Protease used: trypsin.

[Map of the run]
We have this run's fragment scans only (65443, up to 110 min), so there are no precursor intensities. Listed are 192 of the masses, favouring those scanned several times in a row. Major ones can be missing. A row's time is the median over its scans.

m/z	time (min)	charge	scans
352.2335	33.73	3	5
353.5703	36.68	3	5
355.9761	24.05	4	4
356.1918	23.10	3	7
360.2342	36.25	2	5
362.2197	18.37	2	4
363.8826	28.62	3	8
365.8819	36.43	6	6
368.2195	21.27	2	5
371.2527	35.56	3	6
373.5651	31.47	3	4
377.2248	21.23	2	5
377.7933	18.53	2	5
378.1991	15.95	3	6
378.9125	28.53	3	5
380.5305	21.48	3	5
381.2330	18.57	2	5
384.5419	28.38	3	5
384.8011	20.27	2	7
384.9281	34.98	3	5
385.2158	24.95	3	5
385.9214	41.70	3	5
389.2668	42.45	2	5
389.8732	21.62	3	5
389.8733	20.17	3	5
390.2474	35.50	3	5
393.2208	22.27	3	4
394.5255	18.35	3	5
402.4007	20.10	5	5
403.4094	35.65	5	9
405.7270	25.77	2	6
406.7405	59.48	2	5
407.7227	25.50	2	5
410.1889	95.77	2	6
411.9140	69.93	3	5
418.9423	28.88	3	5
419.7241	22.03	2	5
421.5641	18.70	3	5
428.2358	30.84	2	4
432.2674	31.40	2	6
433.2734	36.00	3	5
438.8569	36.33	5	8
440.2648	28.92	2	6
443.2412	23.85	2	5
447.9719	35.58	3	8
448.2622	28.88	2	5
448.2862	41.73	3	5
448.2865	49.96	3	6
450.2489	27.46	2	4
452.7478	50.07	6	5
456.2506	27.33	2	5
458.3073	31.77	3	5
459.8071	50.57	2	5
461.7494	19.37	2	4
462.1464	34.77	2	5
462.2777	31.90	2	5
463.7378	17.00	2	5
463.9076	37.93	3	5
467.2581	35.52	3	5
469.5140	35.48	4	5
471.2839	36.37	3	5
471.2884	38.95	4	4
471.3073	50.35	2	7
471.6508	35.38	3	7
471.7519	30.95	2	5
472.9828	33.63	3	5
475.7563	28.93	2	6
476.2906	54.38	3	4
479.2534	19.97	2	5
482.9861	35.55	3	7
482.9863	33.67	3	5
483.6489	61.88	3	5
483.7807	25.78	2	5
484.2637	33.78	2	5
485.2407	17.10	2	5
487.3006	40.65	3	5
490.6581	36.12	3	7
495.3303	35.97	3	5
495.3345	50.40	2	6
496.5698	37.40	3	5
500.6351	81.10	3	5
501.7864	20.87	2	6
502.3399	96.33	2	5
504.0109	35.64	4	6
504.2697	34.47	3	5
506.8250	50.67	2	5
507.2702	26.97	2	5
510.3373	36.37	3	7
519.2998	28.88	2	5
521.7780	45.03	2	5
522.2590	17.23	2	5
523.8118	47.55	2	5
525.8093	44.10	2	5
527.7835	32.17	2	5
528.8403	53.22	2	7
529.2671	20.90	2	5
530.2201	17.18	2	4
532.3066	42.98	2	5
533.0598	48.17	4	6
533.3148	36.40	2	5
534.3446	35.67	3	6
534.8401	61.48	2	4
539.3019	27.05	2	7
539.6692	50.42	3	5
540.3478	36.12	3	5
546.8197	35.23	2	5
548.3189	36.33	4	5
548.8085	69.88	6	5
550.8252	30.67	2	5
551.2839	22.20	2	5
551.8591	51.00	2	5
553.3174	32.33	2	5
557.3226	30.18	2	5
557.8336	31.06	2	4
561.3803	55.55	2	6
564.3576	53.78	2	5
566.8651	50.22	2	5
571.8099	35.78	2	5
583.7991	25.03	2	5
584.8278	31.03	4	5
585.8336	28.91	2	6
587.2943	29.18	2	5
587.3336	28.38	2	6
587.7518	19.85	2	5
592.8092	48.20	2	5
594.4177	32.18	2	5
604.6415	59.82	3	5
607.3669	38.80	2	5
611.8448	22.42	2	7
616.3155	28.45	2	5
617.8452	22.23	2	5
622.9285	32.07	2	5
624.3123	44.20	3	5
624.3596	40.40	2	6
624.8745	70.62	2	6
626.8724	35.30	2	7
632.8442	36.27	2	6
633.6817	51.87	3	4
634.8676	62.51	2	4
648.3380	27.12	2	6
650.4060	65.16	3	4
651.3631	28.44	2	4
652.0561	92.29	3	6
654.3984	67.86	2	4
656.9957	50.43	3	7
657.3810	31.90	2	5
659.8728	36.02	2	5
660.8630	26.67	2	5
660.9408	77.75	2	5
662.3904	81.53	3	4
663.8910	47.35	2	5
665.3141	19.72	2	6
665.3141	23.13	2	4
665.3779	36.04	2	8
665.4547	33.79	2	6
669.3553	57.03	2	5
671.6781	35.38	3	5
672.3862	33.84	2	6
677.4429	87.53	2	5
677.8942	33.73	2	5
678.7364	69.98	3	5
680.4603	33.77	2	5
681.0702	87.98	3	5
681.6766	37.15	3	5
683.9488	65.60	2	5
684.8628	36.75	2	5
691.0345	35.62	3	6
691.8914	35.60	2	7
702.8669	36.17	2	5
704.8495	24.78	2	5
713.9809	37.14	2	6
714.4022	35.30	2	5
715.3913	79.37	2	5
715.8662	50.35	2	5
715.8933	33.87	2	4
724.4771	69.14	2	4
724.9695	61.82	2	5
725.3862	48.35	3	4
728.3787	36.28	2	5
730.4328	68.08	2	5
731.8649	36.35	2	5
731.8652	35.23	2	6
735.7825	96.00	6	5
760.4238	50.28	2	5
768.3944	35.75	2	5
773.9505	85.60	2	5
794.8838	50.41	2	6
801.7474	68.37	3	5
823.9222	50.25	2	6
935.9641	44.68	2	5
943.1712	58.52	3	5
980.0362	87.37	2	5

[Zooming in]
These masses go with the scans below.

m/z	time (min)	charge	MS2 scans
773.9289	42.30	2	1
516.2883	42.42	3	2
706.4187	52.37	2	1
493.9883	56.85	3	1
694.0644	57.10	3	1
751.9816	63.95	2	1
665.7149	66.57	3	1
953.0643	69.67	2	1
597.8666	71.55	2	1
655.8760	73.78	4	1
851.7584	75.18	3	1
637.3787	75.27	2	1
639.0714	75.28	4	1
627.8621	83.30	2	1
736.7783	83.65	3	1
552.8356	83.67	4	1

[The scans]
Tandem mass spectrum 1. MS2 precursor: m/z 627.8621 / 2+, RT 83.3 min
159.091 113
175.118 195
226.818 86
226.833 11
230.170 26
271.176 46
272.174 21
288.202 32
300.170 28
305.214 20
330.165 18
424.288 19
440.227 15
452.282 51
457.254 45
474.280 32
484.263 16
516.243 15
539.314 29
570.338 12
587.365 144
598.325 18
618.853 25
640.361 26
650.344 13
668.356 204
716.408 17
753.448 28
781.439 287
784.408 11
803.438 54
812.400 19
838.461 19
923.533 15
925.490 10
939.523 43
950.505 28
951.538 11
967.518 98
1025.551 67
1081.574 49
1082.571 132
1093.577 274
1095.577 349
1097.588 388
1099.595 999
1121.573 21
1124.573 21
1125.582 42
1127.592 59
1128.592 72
Interpreted peaks:
y1+ +R: 175.118
y2+ +L: 288.202
y3+ +W: 474.280
y4+ +L: 587.365
y5+ +E: 716.408
y6+ +S: 803.438
b1+ +[TMTpro]-F: 452.282
b2+ +S: 539.314
b3+ +E: 668.356
b4+ +L: 781.439
b5+ +W: 967.518
y2-NH3+: 271.176
y3-NH3+: 457.254
y4-NH3+: 570.338
b3-H2O+: 650.344
a1+: 424.288
a3+: 640.361
a4+: 753.448
a5+: 939.523
precursor-H2O++: 618.853
internal SEL: 330.165
internal SELW: 516.243
immonium W: 159.091
intact tag: 305.214
Best candidate: [TMTpro]-FSELWLR [0.99]

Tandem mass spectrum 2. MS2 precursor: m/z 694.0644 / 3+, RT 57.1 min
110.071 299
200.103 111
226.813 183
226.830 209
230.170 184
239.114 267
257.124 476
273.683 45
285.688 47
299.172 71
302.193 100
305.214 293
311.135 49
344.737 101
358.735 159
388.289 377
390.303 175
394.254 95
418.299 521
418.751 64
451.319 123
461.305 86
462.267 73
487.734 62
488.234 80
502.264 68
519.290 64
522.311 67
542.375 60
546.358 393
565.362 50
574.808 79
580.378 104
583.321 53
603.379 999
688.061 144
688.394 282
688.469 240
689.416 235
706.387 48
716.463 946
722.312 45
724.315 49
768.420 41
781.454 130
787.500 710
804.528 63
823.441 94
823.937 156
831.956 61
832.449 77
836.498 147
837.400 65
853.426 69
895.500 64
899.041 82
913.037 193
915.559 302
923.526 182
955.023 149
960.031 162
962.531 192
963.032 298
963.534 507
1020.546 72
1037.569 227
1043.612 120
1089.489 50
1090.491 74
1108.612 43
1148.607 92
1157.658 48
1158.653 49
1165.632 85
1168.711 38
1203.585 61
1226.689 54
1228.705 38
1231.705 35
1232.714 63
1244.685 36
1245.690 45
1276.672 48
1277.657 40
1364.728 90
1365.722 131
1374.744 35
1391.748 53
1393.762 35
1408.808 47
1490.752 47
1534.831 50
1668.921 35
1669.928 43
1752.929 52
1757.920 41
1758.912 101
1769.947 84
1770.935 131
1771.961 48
Interpreted peaks:
y2+ +HT: 257.124
y4+ +FK[TMTpro]: 836.498
y4++: 418.751
y5+ +S: 923.526
y5++: 462.267
y6+ +N: 1037.569
y6++: 519.290
y7+ +Q: 1165.632
y7++: 583.321
y9+ +AQ: 1364.728
y11+ +GI: 1534.831
y12++ +Q: 831.956
b1+ +[TMTpro]-L: 418.299
b2+ +Q: 546.358
b3+ +G: 603.379
b4+ +I: 716.463
b5+ +A: 787.500
b6+ +Q: 915.559
b7+ +Q: 1043.612
b8+ +N: 1157.658
b9+ +S: 1244.685
b10+ +F: 1391.748
y2-H2O+: 239.114
y6-NH3+: 1020.546
y7-NH3+: 1148.607
y7-NH3++: 574.808
y8-NH3+: 1276.672
y12-NH3++: 823.441
b9-H2O+: 1226.689
b10-NH3+: 1374.744
a1+: 390.303
a4+: 688.469
precursor-H2O+++: 688.061
precursor-NH3+++: 688.394
internal AQ: 200.103
internal QGI: 299.172
internal FK[TMTpro]: 580.378
internal NSFK[TMTpro]: 781.454
immonium H: 110.071
intact tag: 305.214
y12-NH3++ isotope: 823.937
b8+ isotope: 1158.653
b9+ isotope: 1245.690
y9+ isotope: 1365.722
Best candidate: [TMTpro]-LQGIAQQNSFK[TMTpro]HT [0.99]

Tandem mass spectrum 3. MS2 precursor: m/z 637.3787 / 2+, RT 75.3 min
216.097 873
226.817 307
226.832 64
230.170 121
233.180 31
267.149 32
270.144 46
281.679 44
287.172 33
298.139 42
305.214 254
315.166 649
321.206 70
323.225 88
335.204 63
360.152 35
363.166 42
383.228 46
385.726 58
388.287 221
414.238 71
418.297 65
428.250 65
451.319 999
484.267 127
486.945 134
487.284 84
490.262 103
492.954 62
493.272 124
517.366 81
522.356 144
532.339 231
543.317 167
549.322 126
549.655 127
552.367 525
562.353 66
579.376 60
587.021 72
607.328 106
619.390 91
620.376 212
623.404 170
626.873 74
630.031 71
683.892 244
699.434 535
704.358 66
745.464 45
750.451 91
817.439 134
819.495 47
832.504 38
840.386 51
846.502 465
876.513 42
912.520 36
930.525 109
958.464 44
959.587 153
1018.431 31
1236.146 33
Interpreted peaks:
y1+ +K[TMTpro]: 451.319
y2+ +T: 552.367
y3+ +F: 699.434
y4+ +F: 846.502
y5+ +L: 959.587
b2+ +TN: 216.097
b3+ +V: 315.166
b4+ +L: 428.250
b3-NH3+: 298.139
a3+: 287.172
intact tag: 305.214
Best candidate: TNVLFFTK[TMTpro] [0.99]

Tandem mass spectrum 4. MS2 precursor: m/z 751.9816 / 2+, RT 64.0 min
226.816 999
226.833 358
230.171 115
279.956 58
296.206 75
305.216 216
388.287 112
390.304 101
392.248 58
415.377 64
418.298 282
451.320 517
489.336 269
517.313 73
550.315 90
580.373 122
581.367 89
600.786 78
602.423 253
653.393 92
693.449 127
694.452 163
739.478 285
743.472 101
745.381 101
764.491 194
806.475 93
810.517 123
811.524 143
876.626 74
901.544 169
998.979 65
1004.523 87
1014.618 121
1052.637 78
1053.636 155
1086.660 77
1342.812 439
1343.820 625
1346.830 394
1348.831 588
Interpreted peaks:
y1+ +K[TMTpro]: 451.320
y3+ +LE: 693.449
y4+ +A: 764.491
y5+ +H: 901.544
y6+ +L: 1014.618
b1+ +[TMTpro]-L: 418.298
b2+ +A: 489.336
b3+ +L: 602.423
b4+ +H: 739.478
b5+ +A: 810.517
b7+ +LE: 1052.637
a1+: 390.304
precursor-NH3++: 743.472
intact tag: 305.216
Best candidate: [TMTpro]-LALHALEK[TMTpro] [0.99]

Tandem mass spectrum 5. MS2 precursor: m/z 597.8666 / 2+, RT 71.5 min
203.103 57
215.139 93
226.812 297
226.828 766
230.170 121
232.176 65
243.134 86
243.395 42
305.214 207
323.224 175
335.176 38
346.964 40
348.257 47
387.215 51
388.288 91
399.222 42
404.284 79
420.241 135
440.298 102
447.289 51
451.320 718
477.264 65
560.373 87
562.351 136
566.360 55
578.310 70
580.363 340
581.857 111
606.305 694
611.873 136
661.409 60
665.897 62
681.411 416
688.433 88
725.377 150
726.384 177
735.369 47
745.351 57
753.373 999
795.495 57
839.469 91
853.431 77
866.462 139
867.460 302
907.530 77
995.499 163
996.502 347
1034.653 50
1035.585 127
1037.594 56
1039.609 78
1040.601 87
Interpreted peaks: no ion series assigned
Best candidate: none found

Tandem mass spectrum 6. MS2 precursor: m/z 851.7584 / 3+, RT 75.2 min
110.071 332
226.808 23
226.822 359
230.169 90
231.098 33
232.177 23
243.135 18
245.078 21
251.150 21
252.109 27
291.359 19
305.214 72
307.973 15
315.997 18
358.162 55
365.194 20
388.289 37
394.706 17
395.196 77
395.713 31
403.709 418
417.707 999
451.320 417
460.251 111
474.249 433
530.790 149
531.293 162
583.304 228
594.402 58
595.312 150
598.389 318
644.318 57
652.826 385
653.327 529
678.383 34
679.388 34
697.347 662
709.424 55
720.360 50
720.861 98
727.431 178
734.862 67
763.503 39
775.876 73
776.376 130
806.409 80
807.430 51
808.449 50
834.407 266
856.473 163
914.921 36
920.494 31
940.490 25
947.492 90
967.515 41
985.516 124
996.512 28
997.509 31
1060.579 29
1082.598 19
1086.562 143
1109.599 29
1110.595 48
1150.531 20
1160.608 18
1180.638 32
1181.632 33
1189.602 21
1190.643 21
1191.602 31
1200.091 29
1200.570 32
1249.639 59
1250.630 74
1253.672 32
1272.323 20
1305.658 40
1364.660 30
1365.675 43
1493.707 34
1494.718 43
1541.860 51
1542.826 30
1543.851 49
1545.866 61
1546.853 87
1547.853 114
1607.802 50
Interpreted peaks:
y1+ +K[TMTpro]: 451.320
y2+ +F: 598.389
y3+ +E: 727.431
y4+ +E: 856.473
y5+ +E: 985.516
y6+ +T: 1086.562
y8+ +DY: 1364.660
y9+ +E: 1493.707
b2+ +[TMTpro]-YD: 583.304
b3+ +N: 697.347
b4+ +H: 834.407
b4++: 417.707
b5+ +L: 947.492
b5++: 474.249
b6+ +L: 1060.579
b6++: 530.790
b7++ +E: 595.312
b8++ +D: 652.826
y3-H2O+: 709.424
b8-NH3++: 644.318
b10-H2O++: 775.876
a4+: 806.409
internal TE: 231.098
internal LE: 243.135
internal ED: 245.078
internal HL: 251.150
internal NH: 252.109
internal LED: 358.162
internal NHL: 365.194
immonium H: 110.071
intact tag: 305.214
b6++ isotope: 531.293
b8++ isotope: 653.327
b10-H2O++ isotope: 776.376
y8+ isotope: 1365.675
y9+ isotope: 1494.718
Best candidate: [TMTpro]-YDNHLLEDYTEEEFK[TMTpro] [0.99]

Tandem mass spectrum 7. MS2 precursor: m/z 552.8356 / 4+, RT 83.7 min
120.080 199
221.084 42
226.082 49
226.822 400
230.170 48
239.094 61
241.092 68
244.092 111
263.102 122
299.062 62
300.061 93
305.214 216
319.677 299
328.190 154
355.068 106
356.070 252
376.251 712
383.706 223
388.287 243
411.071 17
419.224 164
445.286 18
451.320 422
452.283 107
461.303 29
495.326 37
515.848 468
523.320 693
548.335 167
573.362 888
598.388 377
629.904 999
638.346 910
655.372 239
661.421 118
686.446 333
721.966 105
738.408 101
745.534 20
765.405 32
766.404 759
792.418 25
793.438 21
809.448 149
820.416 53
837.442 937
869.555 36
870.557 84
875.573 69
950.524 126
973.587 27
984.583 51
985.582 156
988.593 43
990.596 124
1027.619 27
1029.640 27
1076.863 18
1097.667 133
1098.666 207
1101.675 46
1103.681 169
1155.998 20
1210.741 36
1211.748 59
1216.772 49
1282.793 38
Interpreted peaks:
y1+ +K[TMTpro]: 451.320
y2+ +F: 598.388
y3++ +K[TMTpro]: 515.848
y4++ +D: 573.362
y5++ +I: 629.904
y6++ +I: 686.446
y7++ +A: 721.966
b1+ +[TMTpro]-A: 376.251
b2+ +F: 523.320
b3+ +D: 638.346
b4+ +Q: 766.404
b5+ +A: 837.442
b6+ +I: 950.524
b5-NH3+: 820.416
a2+: 495.326
a4+: 738.408
a5+: 809.448
precursor-H2O++++: 548.335
internal DQ: 244.092
internal FD: 263.102
internal IDK[TMTpro]: 661.421
immonium F: 120.080
intact tag: 305.214
Best candidate: [TMTpro]-AFDQAIIDK[TMTpro]FK[TMTpro] [0.99]

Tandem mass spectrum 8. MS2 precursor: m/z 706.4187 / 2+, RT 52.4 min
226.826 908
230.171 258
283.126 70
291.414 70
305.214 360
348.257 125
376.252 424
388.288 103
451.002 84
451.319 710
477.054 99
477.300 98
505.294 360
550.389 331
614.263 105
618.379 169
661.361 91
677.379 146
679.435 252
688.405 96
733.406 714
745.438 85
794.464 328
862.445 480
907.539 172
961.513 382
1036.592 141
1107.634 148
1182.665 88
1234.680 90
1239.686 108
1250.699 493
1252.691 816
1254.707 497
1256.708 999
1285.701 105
Interpreted peaks:
y1+ +K[TMTpro]: 451.319
y2+ +V: 550.389
y3+ +Q[Deamidated]: 679.435
y4+ +D: 794.464
y5+ +I: 907.539
y6+ +E: 1036.592
b1+ +[TMTpro]-A: 376.252
b2+ +E: 505.294
b3+ +I: 618.379
b4+ +D: 733.406
b5+ +Q[Deamidated]: 862.445
b6+ +V: 961.513
a1+: 348.257
a2+: 477.300
intact tag: 305.214
Best candidate: [TMTpro]-AEIDQ[Deamidated]VK[TMTpro] [0.99]

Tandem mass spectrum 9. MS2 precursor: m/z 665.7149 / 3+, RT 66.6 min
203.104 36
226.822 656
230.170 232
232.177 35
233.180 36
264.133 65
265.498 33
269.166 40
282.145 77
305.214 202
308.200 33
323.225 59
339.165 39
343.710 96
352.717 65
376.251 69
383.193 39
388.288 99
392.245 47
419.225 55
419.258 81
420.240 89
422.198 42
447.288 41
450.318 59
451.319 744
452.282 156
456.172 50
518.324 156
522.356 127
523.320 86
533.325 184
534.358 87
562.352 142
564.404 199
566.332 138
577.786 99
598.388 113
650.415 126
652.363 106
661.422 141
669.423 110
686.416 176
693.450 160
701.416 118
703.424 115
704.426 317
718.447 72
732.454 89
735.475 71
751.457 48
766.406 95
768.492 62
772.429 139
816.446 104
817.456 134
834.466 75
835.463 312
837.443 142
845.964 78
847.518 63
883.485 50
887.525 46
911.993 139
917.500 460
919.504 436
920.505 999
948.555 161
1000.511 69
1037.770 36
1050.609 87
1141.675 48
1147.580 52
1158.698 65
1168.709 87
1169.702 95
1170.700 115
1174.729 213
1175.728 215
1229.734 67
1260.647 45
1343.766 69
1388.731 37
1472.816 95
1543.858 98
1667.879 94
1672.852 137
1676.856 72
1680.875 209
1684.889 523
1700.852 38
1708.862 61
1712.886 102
Interpreted peaks:
y3+ +K[TMTpro]QR: 735.475
y6+ +YFI: 1158.698
y7+ +A: 1229.734
y8+ +N: 1343.766
y9+ +E: 1472.816
y10+ +A: 1543.858
y10++: 772.429
b1+ +[TMTpro]-F: 452.282
b2+ +A: 523.320
b3+ +E: 652.363
b4+ +N: 766.406
b5+ +A: 837.443
b6+ +Y: 1000.511
b7+ +F: 1147.580
b8+ +I: 1260.647
y3-NH3+: 718.447
y6-NH3+: 1141.675
intact tag: 305.214
Best candidate: [TMTpro]-FAENAYFIK[TMTpro]QR [0.90]

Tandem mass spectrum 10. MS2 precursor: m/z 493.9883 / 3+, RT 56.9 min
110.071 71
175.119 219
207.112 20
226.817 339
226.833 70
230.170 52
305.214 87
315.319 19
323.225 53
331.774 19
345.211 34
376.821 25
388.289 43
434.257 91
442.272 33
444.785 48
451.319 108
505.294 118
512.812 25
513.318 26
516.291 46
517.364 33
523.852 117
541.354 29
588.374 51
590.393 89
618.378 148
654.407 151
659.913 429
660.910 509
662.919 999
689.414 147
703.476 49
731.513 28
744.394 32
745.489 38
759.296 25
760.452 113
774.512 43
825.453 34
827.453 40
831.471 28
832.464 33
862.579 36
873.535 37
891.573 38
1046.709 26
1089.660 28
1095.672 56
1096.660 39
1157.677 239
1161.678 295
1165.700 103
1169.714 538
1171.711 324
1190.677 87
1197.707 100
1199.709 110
Interpreted peaks:
y1+ +R: 175.119
y5+: 862.579
y7++ +AL: 523.852
b1+ +[TMTpro]-E: 434.257
b2+ +A: 505.294
b3+ +L: 618.378
b4+ +A: 689.414
b5+ +A: 760.452
b6+ +L: 873.535
y3-NH3+: 703.476
y4-NH3+: 774.512
intact tag: 305.214
Best candidate: [TMTpro]-EALAALK[TMTpro]R [0.99]

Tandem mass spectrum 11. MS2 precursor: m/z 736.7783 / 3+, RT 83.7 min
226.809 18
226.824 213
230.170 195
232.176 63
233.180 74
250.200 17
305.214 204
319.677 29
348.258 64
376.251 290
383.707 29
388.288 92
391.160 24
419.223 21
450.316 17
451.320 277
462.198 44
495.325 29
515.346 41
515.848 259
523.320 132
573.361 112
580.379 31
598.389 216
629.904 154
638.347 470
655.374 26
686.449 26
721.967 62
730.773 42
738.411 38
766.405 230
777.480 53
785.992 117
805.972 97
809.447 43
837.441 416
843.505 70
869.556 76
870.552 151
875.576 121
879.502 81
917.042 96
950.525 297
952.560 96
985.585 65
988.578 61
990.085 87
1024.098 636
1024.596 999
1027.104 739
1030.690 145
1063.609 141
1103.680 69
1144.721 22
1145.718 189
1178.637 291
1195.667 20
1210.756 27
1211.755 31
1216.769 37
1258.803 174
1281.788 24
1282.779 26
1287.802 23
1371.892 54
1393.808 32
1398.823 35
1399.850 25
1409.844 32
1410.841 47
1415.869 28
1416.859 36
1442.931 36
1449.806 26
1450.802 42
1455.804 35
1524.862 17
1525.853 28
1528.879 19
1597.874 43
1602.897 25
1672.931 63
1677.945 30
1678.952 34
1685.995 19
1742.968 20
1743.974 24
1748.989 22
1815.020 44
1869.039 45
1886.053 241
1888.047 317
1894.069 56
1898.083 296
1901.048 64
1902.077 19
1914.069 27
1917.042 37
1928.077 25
Same neutral mass as scan 7, in a different charge state and at about the same time. The peaks in common include scan 7's b6+, y1+, y2+, y3++, y4++, y5++, y6++ and y7++.
Interpreted peaks:
y1+ +K[TMTpro]: 451.320
y2+ +F: 598.389
y3+ +K[TMTpro]: 1030.690
y3++: 515.848
y4+ +D: 1145.718
y4++: 573.361
y5+ +I: 1258.803
y5++: 629.904
y6+ +I: 1371.892
y6++: 686.449
y7+ +A: 1442.931
y7++: 721.967
y8++ +Q: 785.992
y9+ +D: 1685.995
y9++: 843.505
y10++ +F: 917.042
b1+ +[TMTpro]-A: 376.251
b2+ +F: 523.320
b3+ +D: 638.347
b4+ +Q: 766.405
b5+ +A: 837.441
b6+ +I: 950.525
b7+ +I: 1063.609
b8+ +D: 1178.637
b9++ +K[TMTpro]: 805.972
b10++ +F: 879.502
y2-H2O+: 580.379
y8-NH3++: 777.480
a1+: 348.258
a2+: 495.325
a4+: 738.411
a5+: 809.447
precursor-H2O+++: 730.773
internal FDQ: 391.160
internal FDQA: 462.198
intact tag: 305.214
Best candidate: [TMTpro]-AFDQAIIDK[TMTpro]FK[TMTpro] [0.99]

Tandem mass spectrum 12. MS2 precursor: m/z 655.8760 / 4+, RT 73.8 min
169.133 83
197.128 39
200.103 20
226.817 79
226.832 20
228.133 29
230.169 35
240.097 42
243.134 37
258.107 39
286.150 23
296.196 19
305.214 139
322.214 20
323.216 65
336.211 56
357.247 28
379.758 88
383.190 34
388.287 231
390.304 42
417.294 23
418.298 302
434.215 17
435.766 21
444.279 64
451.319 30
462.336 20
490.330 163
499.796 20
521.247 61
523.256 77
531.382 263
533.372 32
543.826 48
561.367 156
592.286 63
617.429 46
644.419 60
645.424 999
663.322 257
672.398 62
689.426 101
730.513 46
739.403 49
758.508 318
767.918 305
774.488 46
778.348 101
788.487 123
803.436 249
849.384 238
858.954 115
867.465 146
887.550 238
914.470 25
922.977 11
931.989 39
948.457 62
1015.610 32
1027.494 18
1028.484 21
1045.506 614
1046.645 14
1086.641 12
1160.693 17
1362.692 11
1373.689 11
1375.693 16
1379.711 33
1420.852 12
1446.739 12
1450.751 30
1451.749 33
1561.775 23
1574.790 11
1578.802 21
Interpreted peaks:
y3+ +MQR: 434.215
y4+ +S: 521.247
y5+ +A: 592.286
y6+ +A: 663.322
y7+ +D: 778.348
y8+ +A: 849.384
y9+ +V: 948.457
y10+ +P: 1045.506
y10++: 523.256
y11++ +K[TMTpro]: 739.403
y12++ +G: 767.918
y13++ +A: 803.436
y14++ +Q: 867.465
y15++ +E: 931.989
b1+ +[TMTpro]-L: 418.298
b2+ +L: 531.382
b3+ +N: 645.424
b4+ +L: 758.508
b5+ +E: 887.550
b6+ +Q: 1015.610
b7+ +A: 1086.641
b9++ +GK[TMTpro]: 788.487
y2-NH3+: 286.150
y10-H2O+: 1027.494
y10-NH3+: 1028.484
y14-NH3++: 858.954
y15-H2O++: 922.977
a1+: 390.304
a3+: 617.429
a4+: 730.513
internal PV-CO: 169.133
internal PV: 197.128
internal QA: 200.103
internal LN: 228.133
internal EQ-H2O: 240.097
internal LE: 243.134
internal EQ: 258.107
internal PVAD: 383.190
internal GK[TMTpro]-CO: 462.336
internal GK[TMTpro]: 490.330
internal AGK[TMTpro]: 561.367
internal QAGK[TMTpro]: 689.426
intact tag: 305.214
Best candidate: [TMTpro]-LLNLEQAGK[TMTpro]PVADAASMQR [0.99]

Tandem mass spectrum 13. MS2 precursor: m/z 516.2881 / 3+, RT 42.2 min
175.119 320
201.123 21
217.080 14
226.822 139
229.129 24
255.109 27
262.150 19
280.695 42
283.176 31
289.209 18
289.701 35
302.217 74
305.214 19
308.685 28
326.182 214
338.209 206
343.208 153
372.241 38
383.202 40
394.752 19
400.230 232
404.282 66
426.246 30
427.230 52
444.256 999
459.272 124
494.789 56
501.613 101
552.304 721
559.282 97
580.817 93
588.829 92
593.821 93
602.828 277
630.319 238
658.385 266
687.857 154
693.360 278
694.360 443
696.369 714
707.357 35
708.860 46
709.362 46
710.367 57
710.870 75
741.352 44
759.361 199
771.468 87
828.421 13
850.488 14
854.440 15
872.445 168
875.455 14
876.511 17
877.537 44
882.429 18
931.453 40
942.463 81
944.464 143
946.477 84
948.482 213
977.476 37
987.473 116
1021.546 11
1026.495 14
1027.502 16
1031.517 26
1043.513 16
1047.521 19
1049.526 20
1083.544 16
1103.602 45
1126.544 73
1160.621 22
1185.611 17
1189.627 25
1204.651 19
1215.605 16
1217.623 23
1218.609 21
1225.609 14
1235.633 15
Interpreted peaks:
y1+ +R: 175.119
y3+ +PA: 343.208
y4+ +T: 444.256
y5+ +D: 559.282
y6+ +A: 630.319
y7+ +E: 759.361
y8+ +I: 872.445
y9+ +D: 987.473
b1+ +[TMTpro]-V: 404.282
b2++ +R: 280.695
b3++ +D: 338.209
b4++ +I: 394.752
b5++ +E: 459.272
b6++ +A: 494.789
b7+ +D: 1103.602
b7++: 552.304
b8+ +T: 1204.651
b8++: 602.828
y2-NH3+: 229.129
y3-NH3+: 326.182
y4-H2O+: 426.246
y4-NH3+: 427.230
y7-H2O+: 741.352
y8-H2O+: 854.440
y10-NH3+: 1126.544
b3-NH3+: 658.385
b4-NH3+: 771.468
b8-H2O++: 593.821
internal DT: 217.080
intact tag: 305.214
Best candidate: [TMTpro]-VRDIEADTPAR [0.99]

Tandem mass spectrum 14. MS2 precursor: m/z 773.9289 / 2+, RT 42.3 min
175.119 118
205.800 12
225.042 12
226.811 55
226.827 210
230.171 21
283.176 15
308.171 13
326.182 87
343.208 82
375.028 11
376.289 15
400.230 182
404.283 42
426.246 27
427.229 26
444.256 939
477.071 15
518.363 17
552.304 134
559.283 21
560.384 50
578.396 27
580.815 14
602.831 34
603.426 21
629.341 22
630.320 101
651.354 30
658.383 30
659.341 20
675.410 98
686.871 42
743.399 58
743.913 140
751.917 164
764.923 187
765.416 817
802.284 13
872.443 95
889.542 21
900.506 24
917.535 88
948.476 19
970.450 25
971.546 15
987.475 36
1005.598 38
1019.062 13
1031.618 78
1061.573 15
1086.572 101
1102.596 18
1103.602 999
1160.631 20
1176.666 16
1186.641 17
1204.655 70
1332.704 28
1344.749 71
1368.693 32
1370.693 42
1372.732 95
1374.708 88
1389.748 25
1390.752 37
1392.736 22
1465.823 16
The same neutral mass as scan 13, in a different charge state and at about the same time. The peaks in common include that scan's b8++, y1+, y3+, y4+, y5+, y6+, y8+ and y9+.
Interpreted peaks:
y1+ +R: 175.119
y3+ +PA: 343.208
y4+ +T: 444.256
y5+ +D: 559.283
y6+ +A: 630.320
y8+ +IE: 872.443
y9+ +D: 987.475
b1+ +[TMTpro]-V: 404.283
b2+ +R: 560.384
b3+ +D: 675.410
b5+ +IE: 917.535
b7+ +AD: 1103.602
b7++: 552.304
b8+ +T: 1204.655
b8++: 602.831
b9++ +P: 651.354
b10+ +A: 1372.732
b10++: 686.871
y3-NH3+: 326.182
y4-H2O+: 426.246
y4-NH3+: 427.229
y9-NH3+: 970.450
b3-NH3+: 658.383
b5-NH3+: 900.506
b6-NH3+: 971.546
b7-NH3+: 1086.572
b8-H2O+: 1186.641
a1+: 376.289
a5+: 889.542
a10+: 1344.749
precursor-H2O++: 764.923
precursor-NH3++: 765.416
Best candidate: [TMTpro]-VRDIEADTPAR [0.99]

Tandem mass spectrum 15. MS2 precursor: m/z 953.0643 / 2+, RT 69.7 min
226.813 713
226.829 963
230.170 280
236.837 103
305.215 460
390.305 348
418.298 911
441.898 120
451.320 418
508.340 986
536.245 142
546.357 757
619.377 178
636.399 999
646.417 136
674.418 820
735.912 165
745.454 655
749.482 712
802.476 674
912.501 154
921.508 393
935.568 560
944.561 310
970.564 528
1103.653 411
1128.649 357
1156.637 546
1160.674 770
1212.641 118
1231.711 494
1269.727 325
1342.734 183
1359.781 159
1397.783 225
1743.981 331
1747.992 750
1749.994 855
Interpreted peaks:
y1+ +K[TMTpro]: 451.320
y2+ +G: 508.340
y3+ +Q: 636.399
y4+ +I: 749.482
y5+ +W: 935.568
y7+ +PA: 1103.653
y8+ +G: 1160.674
y9+ +A: 1231.711
y10+ +Q: 1359.781
b1+ +[TMTpro]-L: 418.298
b2+ +Q: 546.357
b3+ +Q: 674.418
b4+ +A: 745.454
b5+ +G: 802.476
b7+ +PA: 970.564
b8+ +W: 1156.637
b9+ +I: 1269.727
b10+ +Q: 1397.783
y3-NH3+: 619.377
y10-NH3+: 1342.734
a1+: 390.305
a3+: 646.417
a8+: 1128.649
intact tag: 305.215
Best candidate: [TMTpro]-LQQAGPAWIQGK[TMTpro] [0.99]

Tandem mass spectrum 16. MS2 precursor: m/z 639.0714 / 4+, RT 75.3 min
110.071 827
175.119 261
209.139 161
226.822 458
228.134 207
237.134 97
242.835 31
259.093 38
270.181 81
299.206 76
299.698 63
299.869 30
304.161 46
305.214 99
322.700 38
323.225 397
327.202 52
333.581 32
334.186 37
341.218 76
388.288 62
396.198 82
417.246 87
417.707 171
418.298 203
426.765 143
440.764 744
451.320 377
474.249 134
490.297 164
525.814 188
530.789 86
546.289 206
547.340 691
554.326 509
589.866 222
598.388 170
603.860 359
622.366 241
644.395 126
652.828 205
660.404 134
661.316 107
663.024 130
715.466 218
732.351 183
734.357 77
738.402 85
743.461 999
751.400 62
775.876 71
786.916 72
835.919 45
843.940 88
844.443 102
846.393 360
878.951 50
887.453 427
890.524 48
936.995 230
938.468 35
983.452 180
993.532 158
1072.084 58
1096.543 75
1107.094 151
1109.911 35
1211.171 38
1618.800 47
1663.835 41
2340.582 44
The same neutral mass as scan 6, at another charge and at about the same time. Shared peaks include scan 6's b4++, b5++, b6++, b8++, y1+ and y2+.
Interpreted peaks:
y1+ +K[TMTpro]: 451.320
y2+ +F: 598.388
y2++: 299.698
b4++: 417.707
b5++ +L: 474.249
b6++ +L: 530.789
b8++ +ED: 652.828
b9++ +Y: 734.357
b10-H2O++: 775.876
immonium H: 110.071
intact tag: 305.214
Best candidate: [TMTpro]-YDNHLLEDYTEEEFK[TMTpro] [0.99]

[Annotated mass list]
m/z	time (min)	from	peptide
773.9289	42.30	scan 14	[TMTpro]-VRDIEADTPAR
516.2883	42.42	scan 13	[TMTpro]-VRDIEADTPAR
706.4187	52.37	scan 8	[TMTpro]-AEIDQ[Deamidated]VK[TMTpro]
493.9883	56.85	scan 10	[TMTpro]-EALAALK[TMTpro]R
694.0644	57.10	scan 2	[TMTpro]-LQGIAQQNSFK[TMTpro]HT
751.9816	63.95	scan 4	[TMTpro]-LALHALEK[TMTpro]
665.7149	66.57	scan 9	[TMTpro]-FAENAYFIK[TMTpro]QR
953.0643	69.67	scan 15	[TMTpro]-LQQAGPAWIQGK[TMTpro]
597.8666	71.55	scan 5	unassigned
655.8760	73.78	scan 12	[TMTpro]-LLNLEQAGK[TMTpro]PVADAASMQR
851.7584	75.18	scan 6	[TMTpro]-YDNHLLEDYTEEEFK[TMTpro]
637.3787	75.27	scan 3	TNVLFFTK[TMTpro]
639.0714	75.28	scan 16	[TMTpro]-YDNHLLEDYTEEEFK[TMTpro]
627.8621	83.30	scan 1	[TMTpro]-FSELWLR
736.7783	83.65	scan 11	[TMTpro]-AFDQAIIDK[TMTpro]FK[TMTpro]
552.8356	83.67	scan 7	[TMTpro]-AFDQAIIDK[TMTpro]FK[TMTpro]